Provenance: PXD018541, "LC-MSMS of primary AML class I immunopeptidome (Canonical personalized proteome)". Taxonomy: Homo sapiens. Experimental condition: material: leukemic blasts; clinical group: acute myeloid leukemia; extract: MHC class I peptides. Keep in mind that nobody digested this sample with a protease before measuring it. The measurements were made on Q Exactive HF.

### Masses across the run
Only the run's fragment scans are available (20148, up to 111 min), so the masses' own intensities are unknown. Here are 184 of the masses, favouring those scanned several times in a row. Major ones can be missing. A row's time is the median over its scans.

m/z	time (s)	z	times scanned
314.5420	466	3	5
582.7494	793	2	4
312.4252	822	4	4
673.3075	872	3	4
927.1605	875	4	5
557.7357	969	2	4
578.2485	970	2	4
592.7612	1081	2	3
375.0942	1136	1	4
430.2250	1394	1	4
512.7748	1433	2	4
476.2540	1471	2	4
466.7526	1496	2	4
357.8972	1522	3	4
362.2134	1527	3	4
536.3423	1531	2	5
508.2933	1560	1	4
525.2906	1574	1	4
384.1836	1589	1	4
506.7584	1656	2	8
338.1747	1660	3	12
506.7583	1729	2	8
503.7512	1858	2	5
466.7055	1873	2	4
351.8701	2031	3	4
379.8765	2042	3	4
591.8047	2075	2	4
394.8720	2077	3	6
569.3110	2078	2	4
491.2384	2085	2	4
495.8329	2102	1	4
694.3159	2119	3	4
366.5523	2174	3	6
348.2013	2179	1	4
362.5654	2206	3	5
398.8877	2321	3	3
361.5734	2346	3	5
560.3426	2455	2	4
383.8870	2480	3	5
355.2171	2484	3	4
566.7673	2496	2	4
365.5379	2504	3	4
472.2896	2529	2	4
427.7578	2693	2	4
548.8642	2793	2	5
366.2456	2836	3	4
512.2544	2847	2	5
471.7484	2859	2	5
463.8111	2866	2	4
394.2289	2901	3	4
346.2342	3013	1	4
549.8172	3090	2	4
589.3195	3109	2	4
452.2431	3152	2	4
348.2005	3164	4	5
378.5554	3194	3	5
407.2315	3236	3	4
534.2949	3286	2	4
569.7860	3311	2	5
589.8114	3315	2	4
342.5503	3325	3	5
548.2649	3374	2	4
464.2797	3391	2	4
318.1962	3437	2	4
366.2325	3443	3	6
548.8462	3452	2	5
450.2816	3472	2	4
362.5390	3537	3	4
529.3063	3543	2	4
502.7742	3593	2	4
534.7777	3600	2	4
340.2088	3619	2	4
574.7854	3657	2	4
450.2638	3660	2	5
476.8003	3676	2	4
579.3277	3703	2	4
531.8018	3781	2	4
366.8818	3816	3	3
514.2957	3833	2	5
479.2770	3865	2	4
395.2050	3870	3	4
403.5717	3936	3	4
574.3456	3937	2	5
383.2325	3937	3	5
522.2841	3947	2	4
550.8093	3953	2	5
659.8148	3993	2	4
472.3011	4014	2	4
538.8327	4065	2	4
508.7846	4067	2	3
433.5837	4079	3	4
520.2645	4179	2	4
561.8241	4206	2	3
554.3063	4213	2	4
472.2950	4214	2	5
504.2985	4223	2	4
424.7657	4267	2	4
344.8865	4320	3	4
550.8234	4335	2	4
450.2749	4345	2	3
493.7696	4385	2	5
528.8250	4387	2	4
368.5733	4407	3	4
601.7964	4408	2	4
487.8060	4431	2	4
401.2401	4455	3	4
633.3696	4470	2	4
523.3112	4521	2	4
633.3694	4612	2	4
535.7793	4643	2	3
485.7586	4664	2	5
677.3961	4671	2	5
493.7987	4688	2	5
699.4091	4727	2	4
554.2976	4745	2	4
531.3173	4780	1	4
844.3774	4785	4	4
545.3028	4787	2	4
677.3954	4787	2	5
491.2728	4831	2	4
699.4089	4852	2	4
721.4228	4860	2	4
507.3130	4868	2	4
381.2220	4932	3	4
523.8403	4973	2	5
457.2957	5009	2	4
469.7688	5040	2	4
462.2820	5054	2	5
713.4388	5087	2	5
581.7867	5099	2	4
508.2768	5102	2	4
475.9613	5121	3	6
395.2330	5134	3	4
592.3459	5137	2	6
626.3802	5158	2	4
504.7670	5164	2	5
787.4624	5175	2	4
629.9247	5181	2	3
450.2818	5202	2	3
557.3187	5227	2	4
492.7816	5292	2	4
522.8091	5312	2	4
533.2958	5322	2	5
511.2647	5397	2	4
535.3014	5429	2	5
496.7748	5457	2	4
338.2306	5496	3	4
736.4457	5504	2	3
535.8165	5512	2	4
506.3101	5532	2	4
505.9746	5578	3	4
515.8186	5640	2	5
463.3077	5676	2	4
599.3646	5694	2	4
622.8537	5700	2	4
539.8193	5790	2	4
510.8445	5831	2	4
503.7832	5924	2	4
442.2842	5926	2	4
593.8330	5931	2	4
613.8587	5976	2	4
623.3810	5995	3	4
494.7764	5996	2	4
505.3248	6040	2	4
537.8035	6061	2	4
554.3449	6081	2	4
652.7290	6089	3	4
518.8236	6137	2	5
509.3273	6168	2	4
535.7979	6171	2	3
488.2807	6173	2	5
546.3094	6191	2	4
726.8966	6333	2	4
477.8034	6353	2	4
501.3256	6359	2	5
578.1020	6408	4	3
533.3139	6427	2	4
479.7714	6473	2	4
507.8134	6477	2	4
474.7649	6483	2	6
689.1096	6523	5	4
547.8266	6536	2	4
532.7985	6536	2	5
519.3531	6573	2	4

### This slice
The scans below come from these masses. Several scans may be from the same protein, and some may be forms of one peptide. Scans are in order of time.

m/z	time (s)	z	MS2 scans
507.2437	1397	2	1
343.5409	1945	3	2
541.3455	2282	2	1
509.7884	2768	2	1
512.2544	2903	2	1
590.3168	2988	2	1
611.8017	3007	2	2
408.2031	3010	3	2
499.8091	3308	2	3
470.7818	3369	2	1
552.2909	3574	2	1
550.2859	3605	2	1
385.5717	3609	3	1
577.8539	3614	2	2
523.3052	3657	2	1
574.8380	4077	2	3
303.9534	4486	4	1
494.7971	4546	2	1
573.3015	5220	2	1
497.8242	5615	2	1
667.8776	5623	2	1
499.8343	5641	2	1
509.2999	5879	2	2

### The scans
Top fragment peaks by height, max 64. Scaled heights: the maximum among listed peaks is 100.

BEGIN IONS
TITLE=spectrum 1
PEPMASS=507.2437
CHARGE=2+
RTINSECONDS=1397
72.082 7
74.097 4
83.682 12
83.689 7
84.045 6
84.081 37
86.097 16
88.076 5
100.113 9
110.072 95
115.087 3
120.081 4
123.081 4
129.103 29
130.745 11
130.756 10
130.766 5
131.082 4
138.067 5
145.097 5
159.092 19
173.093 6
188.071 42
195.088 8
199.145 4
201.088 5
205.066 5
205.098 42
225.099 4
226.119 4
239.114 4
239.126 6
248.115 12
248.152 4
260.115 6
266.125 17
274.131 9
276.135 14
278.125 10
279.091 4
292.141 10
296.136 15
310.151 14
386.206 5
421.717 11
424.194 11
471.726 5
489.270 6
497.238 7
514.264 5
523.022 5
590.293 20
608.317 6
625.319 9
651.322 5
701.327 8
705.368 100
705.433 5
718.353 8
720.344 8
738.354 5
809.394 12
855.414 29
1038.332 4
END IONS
Leading candidate: ASHQGKEAW - 0.99
Annotation:
  205.098 y(1)
  276.135 y(2)
  590.293 y(5)
  718.353 y(6)
  855.414 y(7)
  471.726 y(8)(2+)
  296.136 b(3)
  424.194 b(4)
  738.354 b(7)
  809.394 b(8)
  701.327 y(6)-17
  278.125 b(3)-18
  720.344 b(7)-18
  131.082 a(2)
  386.206 internal-GKEA
  84.045 imm E-18
  84.081 imm K-17
  110.072 imm H
  159.092 imm W

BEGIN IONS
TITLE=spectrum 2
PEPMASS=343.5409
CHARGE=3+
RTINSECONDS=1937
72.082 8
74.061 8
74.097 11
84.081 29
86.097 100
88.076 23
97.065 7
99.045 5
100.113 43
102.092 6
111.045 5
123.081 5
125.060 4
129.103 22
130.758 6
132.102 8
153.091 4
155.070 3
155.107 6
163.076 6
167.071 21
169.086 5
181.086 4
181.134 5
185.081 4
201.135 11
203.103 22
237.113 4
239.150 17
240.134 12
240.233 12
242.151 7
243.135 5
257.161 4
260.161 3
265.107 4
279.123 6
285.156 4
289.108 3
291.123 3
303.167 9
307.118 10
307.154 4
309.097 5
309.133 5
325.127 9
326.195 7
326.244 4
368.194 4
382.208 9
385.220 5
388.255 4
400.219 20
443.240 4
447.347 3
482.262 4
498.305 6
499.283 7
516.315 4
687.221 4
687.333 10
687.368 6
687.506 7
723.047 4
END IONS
Leading candidate: KSSPLQKQL - 0.99
Annotation:
  132.102 y(1)
  260.161 y(2)
  388.255 y(3)
  516.315 y(4)
  303.167 b(3)
  400.219 b(4)
  242.151 y(2)-18
  243.135 y(2)-17
  498.305 y(4)-18
  499.283 y(4)-17
  285.156 b(3)-18
  382.208 b(4)-18
  385.220 internal-QKQ
  84.081 imm K-17
  86.097 imm L/I

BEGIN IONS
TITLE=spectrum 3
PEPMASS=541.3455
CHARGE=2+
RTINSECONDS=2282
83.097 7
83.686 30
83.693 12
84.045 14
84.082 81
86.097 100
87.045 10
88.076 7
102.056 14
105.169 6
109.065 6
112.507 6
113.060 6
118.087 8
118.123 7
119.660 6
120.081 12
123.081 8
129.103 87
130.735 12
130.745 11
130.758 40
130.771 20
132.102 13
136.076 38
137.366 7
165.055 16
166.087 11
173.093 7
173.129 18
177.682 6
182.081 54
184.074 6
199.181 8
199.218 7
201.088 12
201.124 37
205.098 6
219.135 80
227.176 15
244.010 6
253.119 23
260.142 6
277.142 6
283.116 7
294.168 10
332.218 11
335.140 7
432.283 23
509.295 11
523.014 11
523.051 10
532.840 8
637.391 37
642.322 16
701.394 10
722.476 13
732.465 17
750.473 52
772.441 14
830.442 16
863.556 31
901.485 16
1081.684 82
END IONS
Leading candidate: HRSKKILSL - 0.99
Annotation:
  132.102 y(1)
  219.135 y(2)
  332.218 y(3)
  294.168 b(2)
  509.295 b(4)
  637.391 b(5)
  750.473 b(6)
  863.556 b(7)
  432.283 b(7)(2+)
  201.124 y(2)-18
  277.142 b(2)-17
  732.465 b(6)-18
  722.476 a(6)
  1081.684 precursor
  84.082 imm K-17
  86.097 imm L/I

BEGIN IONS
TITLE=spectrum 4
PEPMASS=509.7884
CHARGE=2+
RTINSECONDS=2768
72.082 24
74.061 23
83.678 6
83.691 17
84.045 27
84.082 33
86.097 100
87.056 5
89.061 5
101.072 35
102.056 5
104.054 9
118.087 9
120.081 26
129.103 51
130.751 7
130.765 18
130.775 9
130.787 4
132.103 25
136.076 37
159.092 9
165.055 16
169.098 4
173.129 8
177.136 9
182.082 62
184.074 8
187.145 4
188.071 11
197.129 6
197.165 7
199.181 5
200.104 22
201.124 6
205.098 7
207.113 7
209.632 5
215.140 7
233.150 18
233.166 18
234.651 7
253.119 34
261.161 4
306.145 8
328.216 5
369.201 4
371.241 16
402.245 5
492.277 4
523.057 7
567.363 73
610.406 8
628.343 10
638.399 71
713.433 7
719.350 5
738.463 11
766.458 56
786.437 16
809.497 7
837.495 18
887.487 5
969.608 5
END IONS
Leading candidate: RTLPVAQAY - 0.99
Annotation:
  182.082 y(1)
  253.119 y(2)
  371.241 b(3)
  234.651 b(4)(2+)
  567.363 b(5)
  638.399 b(6)
  766.458 b(7)
  837.495 b(8)
  610.406 a(6)
  738.463 a(7)
  809.497 a(8)
  187.145 internal-TL-28
  197.129 internal-PV
  200.104 internal-AQ
  215.140 internal-TL
  72.082 imm V
  74.061 imm T
  84.045 imm Q-17
  86.097 imm L/I
  101.072 imm Q
  136.076 imm Y

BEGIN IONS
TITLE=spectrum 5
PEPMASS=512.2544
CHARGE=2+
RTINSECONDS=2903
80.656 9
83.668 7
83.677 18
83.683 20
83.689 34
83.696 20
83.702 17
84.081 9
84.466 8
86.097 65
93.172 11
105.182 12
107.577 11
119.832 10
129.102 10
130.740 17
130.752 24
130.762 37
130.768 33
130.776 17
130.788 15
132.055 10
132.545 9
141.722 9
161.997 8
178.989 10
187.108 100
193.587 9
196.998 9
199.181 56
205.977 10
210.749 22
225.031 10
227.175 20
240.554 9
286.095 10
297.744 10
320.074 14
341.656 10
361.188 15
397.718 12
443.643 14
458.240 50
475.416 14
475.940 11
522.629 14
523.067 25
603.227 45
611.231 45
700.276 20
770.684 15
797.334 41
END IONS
Leading candidate: no peptide assigned

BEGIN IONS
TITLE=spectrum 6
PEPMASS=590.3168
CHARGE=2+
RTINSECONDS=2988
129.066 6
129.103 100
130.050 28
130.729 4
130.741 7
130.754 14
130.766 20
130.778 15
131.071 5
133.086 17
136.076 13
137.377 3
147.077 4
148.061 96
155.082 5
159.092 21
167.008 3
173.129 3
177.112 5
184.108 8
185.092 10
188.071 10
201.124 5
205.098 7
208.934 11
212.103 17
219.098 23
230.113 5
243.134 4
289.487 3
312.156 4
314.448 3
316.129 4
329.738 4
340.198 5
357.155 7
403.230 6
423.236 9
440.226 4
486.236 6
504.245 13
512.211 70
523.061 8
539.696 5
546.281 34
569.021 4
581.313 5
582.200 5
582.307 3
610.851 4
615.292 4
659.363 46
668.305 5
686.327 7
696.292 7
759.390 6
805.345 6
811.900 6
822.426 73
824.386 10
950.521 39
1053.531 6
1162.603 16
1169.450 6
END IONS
Leading candidate: QTKYLGRQW - 0.99
Annotation:
  205.098 y(1)
  546.281 y(4)
  659.363 y(5)
  822.426 y(6)
  950.521 y(7)
  230.113 b(2)
  316.129 y(2)-17
  212.103 b(2)-18
  340.198 b(3)-18
  504.245 b(4)-17
  581.313 precursor-18(2+)
  136.076 imm Y
  159.092 imm W

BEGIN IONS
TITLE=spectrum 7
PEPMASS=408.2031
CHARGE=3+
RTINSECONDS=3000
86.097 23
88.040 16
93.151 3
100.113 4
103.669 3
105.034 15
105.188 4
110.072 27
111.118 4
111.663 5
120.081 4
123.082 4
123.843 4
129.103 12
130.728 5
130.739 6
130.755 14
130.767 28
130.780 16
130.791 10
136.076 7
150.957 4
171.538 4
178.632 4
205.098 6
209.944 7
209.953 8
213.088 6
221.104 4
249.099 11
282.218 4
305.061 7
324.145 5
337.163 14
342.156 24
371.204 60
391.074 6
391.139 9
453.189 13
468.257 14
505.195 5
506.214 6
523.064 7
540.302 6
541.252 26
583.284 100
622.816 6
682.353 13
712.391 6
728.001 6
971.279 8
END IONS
Leading candidate: RVDPDVAQHW - 0.99
Annotation:
  205.098 y(1)
  342.156 y(2)
  541.252 y(4)
  371.204 b(3)
  468.257 b(4)
  583.284 b(5)
  682.353 b(6)
  324.145 y(2)-18
  453.189 y(3)-17
  120.081 b(2)-17(2+)
  213.088 internal-DP
  337.163 internal-AQH
  88.040 imm D
  110.072 imm H

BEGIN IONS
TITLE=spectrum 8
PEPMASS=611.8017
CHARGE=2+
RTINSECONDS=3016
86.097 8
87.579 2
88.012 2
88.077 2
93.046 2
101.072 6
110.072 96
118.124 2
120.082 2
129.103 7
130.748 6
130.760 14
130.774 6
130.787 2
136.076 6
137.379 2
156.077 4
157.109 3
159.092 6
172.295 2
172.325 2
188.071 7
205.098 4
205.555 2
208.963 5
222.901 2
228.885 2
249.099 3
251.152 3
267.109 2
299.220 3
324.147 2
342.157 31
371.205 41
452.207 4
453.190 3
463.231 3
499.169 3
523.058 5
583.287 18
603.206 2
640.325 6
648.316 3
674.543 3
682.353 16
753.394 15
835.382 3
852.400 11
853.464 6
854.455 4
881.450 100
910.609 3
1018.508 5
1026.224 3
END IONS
Same neutral mass as scan 7, in a different charge state and at about the same time. Shared peaks include scan 7's b(3), b(5), b(6), y(1) and y(2).
Leading candidate: RVDPDVAQHW - 0.99
Annotation:
  205.098 y(1)
  342.157 y(2)
  640.325 y(5)
  852.400 y(7)
  371.205 b(3)
  583.287 b(5)
  682.353 b(6)
  753.394 b(7)
  881.450 b(8)
  1018.508 b(9)
  324.147 y(2)-18
  452.207 y(3)-18
  453.190 y(3)-17
  835.382 y(7)-17
  648.316 internal-PDVAQH
  101.072 imm Q
  110.072 imm H
  159.092 imm W

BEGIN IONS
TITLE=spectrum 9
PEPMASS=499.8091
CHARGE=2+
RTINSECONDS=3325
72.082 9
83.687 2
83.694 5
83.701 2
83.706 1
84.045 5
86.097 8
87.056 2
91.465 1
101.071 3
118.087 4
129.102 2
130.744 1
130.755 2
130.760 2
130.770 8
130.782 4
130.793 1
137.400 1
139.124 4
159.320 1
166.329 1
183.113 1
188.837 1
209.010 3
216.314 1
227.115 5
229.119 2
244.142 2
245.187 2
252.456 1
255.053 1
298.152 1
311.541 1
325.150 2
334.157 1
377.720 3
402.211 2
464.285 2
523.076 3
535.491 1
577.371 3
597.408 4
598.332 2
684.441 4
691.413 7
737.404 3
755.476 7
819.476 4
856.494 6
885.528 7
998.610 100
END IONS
Leading candidate: SRASPVRLL - 0.99
Annotation:
  245.187 y(2)
  597.408 y(5)
  684.441 y(6)
  755.476 y(7)
  244.142 b(2)
  402.211 b(4)
  598.332 b(6)
  377.720 b(7)(2+)
  227.115 b(2)-17
  298.152 b(3)-17
  737.404 b(7)-17
  998.610 precursor
  72.082 imm V
  86.097 imm L/I

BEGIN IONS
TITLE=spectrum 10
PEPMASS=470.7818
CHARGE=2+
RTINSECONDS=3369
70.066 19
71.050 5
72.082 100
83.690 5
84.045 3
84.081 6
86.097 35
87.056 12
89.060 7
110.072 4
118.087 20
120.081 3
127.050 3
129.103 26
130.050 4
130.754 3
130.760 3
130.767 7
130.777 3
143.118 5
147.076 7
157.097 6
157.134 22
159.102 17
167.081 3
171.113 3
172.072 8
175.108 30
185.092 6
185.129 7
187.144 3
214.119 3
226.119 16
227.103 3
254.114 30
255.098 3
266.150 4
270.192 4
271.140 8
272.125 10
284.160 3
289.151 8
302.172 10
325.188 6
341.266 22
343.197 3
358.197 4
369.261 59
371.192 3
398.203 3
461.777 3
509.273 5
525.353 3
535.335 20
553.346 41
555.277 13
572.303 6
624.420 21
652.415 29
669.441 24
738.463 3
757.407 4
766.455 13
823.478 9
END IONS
Leading candidate: RLVPSVNGV - 0.99
Annotation:
  118.087 y(1)
  175.108 y(2)
  289.151 y(3)
  572.303 y(6)
  270.192 b(2)
  369.261 b(3)
  553.346 b(5)
  652.415 b(6)
  766.455 b(7)
  823.478 b(8)
  157.097 y(2)-18
  271.140 y(3)-18
  272.125 y(3)-17
  371.192 y(4)-17
  555.277 y(6)-17
  535.335 b(5)-18
  341.266 a(3)
  525.353 a(5)
  624.420 a(6)
  738.463 a(7)
  461.777 precursor-18(2+)
  167.081 internal-PS-18
  172.072 internal-NG
  185.092 internal-PS
  214.119 internal-VN
  266.150 internal-VPS-18
  284.160 internal-VPS
  398.203 internal-PSVN
  70.066 imm P
  72.082 imm V
  86.097 imm L/I
  87.056 imm N

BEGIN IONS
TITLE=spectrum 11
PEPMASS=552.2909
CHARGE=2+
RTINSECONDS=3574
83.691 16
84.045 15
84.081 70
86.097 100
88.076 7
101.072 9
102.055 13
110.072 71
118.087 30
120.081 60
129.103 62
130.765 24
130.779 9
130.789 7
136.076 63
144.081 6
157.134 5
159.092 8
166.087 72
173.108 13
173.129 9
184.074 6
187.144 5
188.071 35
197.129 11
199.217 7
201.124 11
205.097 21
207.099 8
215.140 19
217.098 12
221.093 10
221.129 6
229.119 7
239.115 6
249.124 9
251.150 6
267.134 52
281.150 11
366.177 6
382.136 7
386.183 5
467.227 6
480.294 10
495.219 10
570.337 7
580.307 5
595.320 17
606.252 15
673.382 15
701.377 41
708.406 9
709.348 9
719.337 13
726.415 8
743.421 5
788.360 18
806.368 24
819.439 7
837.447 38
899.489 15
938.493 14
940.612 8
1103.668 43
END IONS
Leading candidate: KTLHDLETF - 0.99
Annotation:
  166.087 y(1)
  267.134 y(2)
  480.294 b(4)
  595.320 b(5)
  708.406 b(6)
  837.447 b(7)
  938.493 b(8)
  249.124 y(2)-18
  819.439 b(7)-18
  366.177 internal-LHD
  467.227 internal-TLHD
  495.219 internal-HDLE
  84.045 imm E-18
  84.081 imm K-17
  86.097 imm L/I
  102.055 imm E
  110.072 imm H
  120.081 imm F

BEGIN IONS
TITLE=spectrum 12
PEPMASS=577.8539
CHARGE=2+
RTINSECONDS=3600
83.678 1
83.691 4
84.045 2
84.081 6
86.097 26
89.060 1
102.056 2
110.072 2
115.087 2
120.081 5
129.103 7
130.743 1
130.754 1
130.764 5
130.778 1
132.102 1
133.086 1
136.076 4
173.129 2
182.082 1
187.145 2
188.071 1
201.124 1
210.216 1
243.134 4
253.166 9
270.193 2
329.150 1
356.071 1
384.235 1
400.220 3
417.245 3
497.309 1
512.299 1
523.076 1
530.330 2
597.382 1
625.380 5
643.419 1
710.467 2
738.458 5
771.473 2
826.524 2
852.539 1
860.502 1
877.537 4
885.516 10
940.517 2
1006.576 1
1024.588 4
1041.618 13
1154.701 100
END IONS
Leading candidate: IRNQIIREL - 0.99
Annotation:
  132.102 y(1)
  417.245 y(3)
  530.330 y(4)
  643.419 y(5)
  771.473 y(6)
  885.516 y(7)
  1041.618 y(8)
  270.193 b(2)
  384.235 b(3)
  512.299 b(4)
  625.380 b(5)
  738.458 b(6)
  243.134 y(2)-18
  400.220 y(3)-17
  1024.588 y(8)-17
  253.166 b(2)-17
  877.537 b(7)-17
  1006.576 b(8)-17
  597.382 a(5)
  710.467 a(6)
  1154.701 precursor
  84.045 imm E-18
  86.097 imm L/I
  102.056 imm E

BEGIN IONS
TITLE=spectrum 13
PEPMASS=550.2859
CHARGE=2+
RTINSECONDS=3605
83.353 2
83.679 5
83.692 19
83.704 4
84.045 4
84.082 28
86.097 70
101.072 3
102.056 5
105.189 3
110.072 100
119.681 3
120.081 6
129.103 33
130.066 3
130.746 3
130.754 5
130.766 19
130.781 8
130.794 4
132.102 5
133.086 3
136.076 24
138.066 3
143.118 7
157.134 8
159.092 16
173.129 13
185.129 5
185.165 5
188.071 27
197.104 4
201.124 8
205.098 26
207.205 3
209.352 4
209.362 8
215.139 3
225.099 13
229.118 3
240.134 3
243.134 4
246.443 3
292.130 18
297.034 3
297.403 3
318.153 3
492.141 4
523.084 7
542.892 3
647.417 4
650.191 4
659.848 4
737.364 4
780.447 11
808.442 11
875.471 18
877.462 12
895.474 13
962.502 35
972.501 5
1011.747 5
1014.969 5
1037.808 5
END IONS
Leading candidate: HSARVGSLSW - 0.90
Annotation:
  205.098 y(1)
  292.130 y(2)
  875.471 y(8)
  962.502 y(9)
  225.099 b(2)
  808.442 b(8)
  895.474 b(9)
  877.462 b(9)-18
  197.104 a(2)
  780.447 a(8)
  173.129 internal-SL-28
  201.124 internal-SL
  86.097 imm L/I
  110.072 imm H
  159.092 imm W

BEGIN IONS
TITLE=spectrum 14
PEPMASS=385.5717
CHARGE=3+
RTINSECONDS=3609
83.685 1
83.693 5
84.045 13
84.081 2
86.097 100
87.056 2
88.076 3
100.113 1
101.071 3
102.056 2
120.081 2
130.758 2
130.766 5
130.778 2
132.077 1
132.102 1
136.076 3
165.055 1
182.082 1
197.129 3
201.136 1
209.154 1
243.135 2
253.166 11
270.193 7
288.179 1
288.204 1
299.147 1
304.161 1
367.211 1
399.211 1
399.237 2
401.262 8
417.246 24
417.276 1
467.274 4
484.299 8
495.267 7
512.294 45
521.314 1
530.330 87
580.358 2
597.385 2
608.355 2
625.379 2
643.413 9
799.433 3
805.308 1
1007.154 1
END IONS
Same neutral mass as scan 12, at another charge and at about the same time. The peaks in common include scan 12's b(2), b(4), b(5), y(1), y(3), y(4) and y(5).
Leading candidate: IRNQIIREL - 0.99
Annotation:
  132.102 y(1)
  417.246 y(3)
  530.330 y(4)
  643.413 y(5)
  521.314 y(8)(2+)
  270.193 b(2)
  512.294 b(4)
  625.379 b(5)
  243.135 y(2)-18
  399.237 y(3)-18
  253.166 b(2)-17
  367.211 b(3)-17
  495.267 b(4)-17
  608.355 b(5)-17
  484.299 a(4)
  597.385 a(5)
  399.211 internal-RNQ
  84.045 imm E-18
  86.097 imm L/I
  87.056 imm N
  101.071 imm Q
  102.056 imm E

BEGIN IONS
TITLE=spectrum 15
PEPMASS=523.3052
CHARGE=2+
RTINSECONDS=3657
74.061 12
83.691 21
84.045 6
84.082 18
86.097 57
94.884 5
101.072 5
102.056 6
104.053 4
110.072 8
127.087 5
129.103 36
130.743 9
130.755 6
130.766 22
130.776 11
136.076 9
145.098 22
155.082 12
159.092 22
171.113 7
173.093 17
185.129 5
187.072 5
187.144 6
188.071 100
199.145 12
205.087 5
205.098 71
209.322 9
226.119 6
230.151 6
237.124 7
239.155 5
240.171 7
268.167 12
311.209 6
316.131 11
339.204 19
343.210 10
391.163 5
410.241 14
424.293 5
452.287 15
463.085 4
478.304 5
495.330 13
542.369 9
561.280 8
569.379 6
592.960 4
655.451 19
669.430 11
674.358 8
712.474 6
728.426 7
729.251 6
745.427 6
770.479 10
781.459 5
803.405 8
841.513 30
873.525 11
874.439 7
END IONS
Leading candidate: ATKKLIGEW - 0.99
Annotation:
  205.098 y(1)
  391.163 y(3)
  745.427 y(6)
  873.525 y(7)
  173.093 b(2)
  542.369 b(5)
  655.451 b(6)
  712.474 b(7)
  841.513 b(8)
  316.131 y(2)-18
  155.082 b(2)-18
  145.098 a(2)
  74.061 imm T
  84.045 imm E-18
  84.082 imm K-17
  86.097 imm L/I
  102.056 imm E
  159.092 imm W

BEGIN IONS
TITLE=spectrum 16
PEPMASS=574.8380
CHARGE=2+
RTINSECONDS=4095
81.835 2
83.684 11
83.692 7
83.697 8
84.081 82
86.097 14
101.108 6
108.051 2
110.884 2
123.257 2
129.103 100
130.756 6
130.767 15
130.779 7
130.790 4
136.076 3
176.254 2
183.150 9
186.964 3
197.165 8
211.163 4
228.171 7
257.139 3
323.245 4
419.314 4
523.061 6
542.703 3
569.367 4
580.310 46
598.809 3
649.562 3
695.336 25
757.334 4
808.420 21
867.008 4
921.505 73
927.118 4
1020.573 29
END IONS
Leading candidate: KVLIDIREY - 0.99
Annotation:
  580.310 y(4)
  695.336 y(5)
  808.420 y(6)
  921.505 y(7)
  1020.573 y(8)
  228.171 b(2)
  569.367 b(5)
  323.245 b(3)-18
  101.108 a(1)
  84.081 imm K-17
  86.097 imm L/I
  136.076 imm Y

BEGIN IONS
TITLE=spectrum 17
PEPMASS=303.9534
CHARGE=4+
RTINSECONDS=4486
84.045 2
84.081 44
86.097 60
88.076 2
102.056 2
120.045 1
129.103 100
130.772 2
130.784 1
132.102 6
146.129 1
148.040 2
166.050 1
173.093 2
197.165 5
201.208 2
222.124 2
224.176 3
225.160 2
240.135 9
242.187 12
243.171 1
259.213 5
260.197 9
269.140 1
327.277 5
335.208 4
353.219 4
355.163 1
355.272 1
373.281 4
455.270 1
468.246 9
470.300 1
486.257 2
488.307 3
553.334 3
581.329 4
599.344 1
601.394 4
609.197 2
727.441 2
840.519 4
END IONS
Leading candidate: KLIEKLDIKL - 0.99
Annotation:
  132.102 y(1)
  260.197 y(2)
  373.281 y(3)
  488.307 y(4)
  601.394 y(5)
  242.187 b(2)
  355.272 b(3)
  840.519 b(7)
  243.171 y(2)-17
  470.300 y(4)-18
  224.176 b(2)-18
  225.160 b(2)-17
  327.277 a(3)
  486.257 internal-EKLD
  84.045 imm E-18
  84.081 imm K-17
  86.097 imm L/I
  102.056 imm E

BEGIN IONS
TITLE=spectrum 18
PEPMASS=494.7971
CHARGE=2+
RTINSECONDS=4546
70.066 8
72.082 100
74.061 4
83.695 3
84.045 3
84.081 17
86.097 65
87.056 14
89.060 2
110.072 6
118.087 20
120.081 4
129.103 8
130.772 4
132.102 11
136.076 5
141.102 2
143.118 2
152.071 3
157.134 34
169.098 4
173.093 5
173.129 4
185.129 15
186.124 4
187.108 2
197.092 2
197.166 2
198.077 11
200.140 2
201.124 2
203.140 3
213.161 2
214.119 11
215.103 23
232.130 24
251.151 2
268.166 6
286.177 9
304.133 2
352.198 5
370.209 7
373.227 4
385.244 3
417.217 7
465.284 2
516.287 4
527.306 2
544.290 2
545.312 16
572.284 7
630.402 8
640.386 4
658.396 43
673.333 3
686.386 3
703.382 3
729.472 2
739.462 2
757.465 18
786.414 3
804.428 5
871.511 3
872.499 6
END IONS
Leading candidate: KLMTALVNV - 0.99
Annotation:
  118.087 y(1)
  232.130 y(2)
  373.227 b(3)
  545.312 b(5)
  658.396 b(6)
  757.465 b(7)
  871.511 b(8)
  214.119 y(2)-18
  215.103 y(2)-17
  527.306 b(5)-18
  640.386 b(6)-18
  739.462 b(7)-18
  630.402 a(6)
  729.472 a(7)
  157.134 internal-AL-28
  173.093 internal-TA
  185.129 internal-AL
  213.161 internal-LV
  268.166 internal-TAL-18
  286.177 internal-TAL
  304.133 internal-MTA
  385.244 internal-TALV
  417.217 internal-LMTA
  72.082 imm V
  74.061 imm T
  84.081 imm K-17
  86.097 imm L/I
  87.056 imm N

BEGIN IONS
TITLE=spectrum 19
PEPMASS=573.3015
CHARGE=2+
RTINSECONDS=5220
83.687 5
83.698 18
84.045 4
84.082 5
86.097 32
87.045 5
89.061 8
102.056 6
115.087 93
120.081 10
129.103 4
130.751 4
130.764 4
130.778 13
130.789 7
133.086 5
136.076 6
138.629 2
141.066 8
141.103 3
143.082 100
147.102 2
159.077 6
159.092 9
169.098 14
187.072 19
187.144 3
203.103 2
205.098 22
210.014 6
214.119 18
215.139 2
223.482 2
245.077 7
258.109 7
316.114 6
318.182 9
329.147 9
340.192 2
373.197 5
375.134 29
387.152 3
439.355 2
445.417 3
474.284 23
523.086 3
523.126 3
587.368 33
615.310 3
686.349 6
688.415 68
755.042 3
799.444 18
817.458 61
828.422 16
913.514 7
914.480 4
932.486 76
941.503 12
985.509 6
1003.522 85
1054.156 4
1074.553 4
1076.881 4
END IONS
Leading candidate: AAADETLRLW - 0.99
Annotation:
  205.098 y(1)
  318.182 y(2)
  474.284 y(3)
  587.368 y(4)
  688.415 y(5)
  817.458 y(6)
  932.486 y(7)
  1003.522 y(8)
  1074.553 y(9)
  143.082 b(2)
  214.119 b(3)
  329.147 b(4)
  828.422 b(8)
  941.503 b(9)
  799.444 y(6)-18
  914.480 y(7)-18
  985.509 y(8)-18
  115.087 a(2)
  913.514 a(9)
  159.077 internal-AD-28
  187.072 internal-AD
  187.144 internal-TL-28
  215.139 internal-TL
  245.077 internal-DE
  258.109 internal-AAD
  316.114 internal-ADE
  387.152 internal-AADE
  84.045 imm E-18
  86.097 imm L/I
  102.056 imm E
  159.092 imm W

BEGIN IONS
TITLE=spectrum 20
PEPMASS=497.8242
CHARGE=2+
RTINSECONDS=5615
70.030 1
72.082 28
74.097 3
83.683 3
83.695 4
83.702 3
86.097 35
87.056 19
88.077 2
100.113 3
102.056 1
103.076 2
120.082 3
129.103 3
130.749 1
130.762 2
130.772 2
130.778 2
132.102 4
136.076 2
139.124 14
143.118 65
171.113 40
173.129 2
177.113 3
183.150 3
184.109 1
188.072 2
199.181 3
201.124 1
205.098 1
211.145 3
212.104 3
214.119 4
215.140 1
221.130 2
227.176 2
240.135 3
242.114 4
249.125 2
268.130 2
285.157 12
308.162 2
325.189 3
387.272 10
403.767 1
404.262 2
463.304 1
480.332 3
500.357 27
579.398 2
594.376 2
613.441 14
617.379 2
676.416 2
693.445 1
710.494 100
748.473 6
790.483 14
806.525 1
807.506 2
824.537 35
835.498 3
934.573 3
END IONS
Leading candidate: AVNPLLRVI - 0.99
Annotation:
  132.102 y(1)
  387.272 y(3)
  500.357 y(4)
  613.441 y(5)
  710.494 y(6)
  824.537 y(7)
  171.113 b(2)
  285.157 b(3)
  807.506 y(7)-17
  404.262 y(7)-17(2+)
  268.130 b(3)-17
  143.118 a(2)
  183.150 internal-PL-28
  184.109 internal-NP-28
  199.181 internal-LL-28
  211.145 internal-PL
  212.104 internal-NP
  214.119 internal-VN
  227.176 internal-LL
  325.189 internal-NPL
  480.332 internal-PLLR
  579.398 internal-PLLRV
  72.082 imm V
  86.097 imm L/I
  87.056 imm N

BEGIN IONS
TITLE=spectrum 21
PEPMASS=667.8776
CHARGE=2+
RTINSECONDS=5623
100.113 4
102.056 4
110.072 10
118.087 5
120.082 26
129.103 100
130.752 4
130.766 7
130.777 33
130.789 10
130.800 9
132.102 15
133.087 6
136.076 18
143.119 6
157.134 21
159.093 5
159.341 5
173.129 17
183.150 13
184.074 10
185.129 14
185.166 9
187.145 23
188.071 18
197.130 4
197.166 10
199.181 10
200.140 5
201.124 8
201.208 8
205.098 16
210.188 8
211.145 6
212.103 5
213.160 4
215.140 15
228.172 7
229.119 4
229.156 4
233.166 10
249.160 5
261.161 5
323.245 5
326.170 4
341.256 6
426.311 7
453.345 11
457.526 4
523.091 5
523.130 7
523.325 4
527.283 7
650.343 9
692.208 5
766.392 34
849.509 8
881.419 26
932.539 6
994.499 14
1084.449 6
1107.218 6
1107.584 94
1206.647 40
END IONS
Compared with scan 16, the neutral mass is about 186.08 Da heavier. The peaks in common include that scan's b(2). Shifted by that mass: that scan's y(4) to 766.392 (y(5) here), y(5) to 881.419 (y(6) here), y(6) to 994.499 (y(7) here), y(7) to 1107.584 (y(8) here), y(8) to 1206.647 (y(9) here).
Leading candidate: KVLIDIREYW - 0.99
Annotation:
  205.098 y(1)
  766.392 y(5)
  881.419 y(6)
  994.499 y(7)
  1107.584 y(8)
  1206.647 y(9)
  228.172 b(2)
  341.256 b(3)
  211.145 b(2)-17
  323.245 b(3)-18
  102.056 imm E
  136.076 imm Y
  159.093 imm W

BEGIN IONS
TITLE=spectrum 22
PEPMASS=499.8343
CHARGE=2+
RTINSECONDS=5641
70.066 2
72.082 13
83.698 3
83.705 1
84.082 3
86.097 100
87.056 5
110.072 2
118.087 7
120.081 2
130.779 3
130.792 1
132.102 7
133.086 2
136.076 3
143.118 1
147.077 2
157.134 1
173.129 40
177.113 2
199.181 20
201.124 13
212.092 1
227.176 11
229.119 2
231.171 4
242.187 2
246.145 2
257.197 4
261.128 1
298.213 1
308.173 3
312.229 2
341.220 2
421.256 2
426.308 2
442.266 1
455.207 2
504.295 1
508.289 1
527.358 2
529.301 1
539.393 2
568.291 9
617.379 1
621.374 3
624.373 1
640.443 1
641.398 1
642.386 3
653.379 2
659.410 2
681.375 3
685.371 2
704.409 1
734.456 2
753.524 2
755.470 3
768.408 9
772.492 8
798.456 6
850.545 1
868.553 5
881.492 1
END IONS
Leading candidate: ILLKALTNL - 0.98
Annotation:
  132.102 y(1)
  246.145 y(2)
  659.410 y(6)
  772.492 y(7)
  227.176 b(2)
  539.393 b(5)
  753.524 b(7)
  229.119 y(2)-17
  442.266 y(4)-18
  641.398 y(6)-18
  642.386 y(6)-17
  755.470 y(7)-17
  868.553 y(8)-17
  850.545 b(8)-17
  199.181 a(2)
  242.187 internal-LK
  426.308 internal-LLKA
  84.082 imm K-17
  86.097 imm L/I
  87.056 imm N

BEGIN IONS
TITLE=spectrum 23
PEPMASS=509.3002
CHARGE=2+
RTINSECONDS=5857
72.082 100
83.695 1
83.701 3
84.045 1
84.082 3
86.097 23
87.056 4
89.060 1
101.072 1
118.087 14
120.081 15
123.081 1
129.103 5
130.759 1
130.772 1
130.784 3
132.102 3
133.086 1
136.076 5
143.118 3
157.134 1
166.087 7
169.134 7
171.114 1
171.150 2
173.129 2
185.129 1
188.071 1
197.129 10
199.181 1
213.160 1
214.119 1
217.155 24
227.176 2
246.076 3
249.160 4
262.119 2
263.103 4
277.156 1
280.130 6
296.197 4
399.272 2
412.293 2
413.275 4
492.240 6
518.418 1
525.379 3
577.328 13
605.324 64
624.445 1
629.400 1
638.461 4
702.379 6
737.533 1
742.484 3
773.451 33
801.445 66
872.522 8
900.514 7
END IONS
Leading candidate: RMFGIPVVV - 0.90
Annotation:
  118.087 y(1)
  217.155 y(2)
  413.275 y(4)
  492.240 b(4)
  605.324 b(5)
  702.379 b(6)
  801.445 b(7)
  900.514 b(8)
  577.328 a(5)
  773.451 a(7)
  872.522 a(8)
  143.118 internal-GI-28
  169.134 internal-PV-28
  171.114 internal-GI
  197.129 internal-PV
  296.197 internal-PVV
  72.082 imm V
  86.097 imm L/I
  120.081 imm F

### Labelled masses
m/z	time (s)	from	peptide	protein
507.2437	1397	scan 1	ASHQGKEAW	CCDC88C
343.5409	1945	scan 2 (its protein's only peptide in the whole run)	KSSPLQKQL	F2R (rests on one peptide)
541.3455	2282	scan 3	HRSKKILSL	SLC39A3
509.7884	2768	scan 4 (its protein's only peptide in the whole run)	RTLPVAQAY	TANC2 (rests on one peptide)
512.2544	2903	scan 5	no label	-
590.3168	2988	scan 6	QTKYLGRQW	STRIP1 (or a close relative)
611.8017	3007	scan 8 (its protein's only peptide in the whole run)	RVDPDVAQHW	NKIRAS2 (rests on one peptide)
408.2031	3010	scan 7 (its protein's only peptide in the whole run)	RVDPDVAQHW	NKIRAS2 (rests on one peptide)
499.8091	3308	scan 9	SRASPVRLL	SLC39A3
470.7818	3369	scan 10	RLVPSVNGV	MTHFD1
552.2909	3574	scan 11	KTLHDLETF	MTRF1L
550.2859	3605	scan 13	HSARVGSLSW	CDC20
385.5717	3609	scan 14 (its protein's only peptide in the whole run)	IRNQIIREL	MAP2K1 (or a close relative) (rests on one peptide)
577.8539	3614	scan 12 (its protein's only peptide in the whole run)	IRNQIIREL	MAP2K1 (or a close relative) (rests on one peptide)
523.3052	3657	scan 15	ATKKLIGEW	MED13
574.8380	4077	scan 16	KVLIDIREY	SUB1
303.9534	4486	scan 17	KLIEKLDIKL	EEF2
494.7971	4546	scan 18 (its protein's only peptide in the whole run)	KLMTALVNV	STAG1 (or a close relative) (rests on one peptide)
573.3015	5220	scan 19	AAADETLRLW	CDC20
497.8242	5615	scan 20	AVNPLLRVI	RANGAP1
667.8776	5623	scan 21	KVLIDIREYW	SUB1
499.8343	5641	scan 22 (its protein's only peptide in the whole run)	ILLKALTNL	EIF3K (rests on one peptide)
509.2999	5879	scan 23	RMFGIPVVV	MTHFD1

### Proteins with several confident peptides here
- Scans 3 and 9: 2 peptides of Zinc transporter ZIP3 (SLC39A3, Q9BRY0). These scans cover residues 38-46 and 163-171 of its 314 residues.
- Scans 10 and 23: 2 peptides of C-1-tetrahydrofolate synthase, cytoplasmic (MTHFD1, P11586). These scans cover residues 478-486 and 746-754 of its 935 residues.
- Scans 13 and 19: 2 peptides of Cell division cycle protein 20 homolog (CDC20, Q12834). These scans cover residues 267-276 and 461-470 of its 499 residues.
- Scans 16 and 21: 2 peptides of Activated RNA polymerase II transcriptional coactivator p15 (SUB1, P53999). These scans cover residues 80-89 of its 127 residues.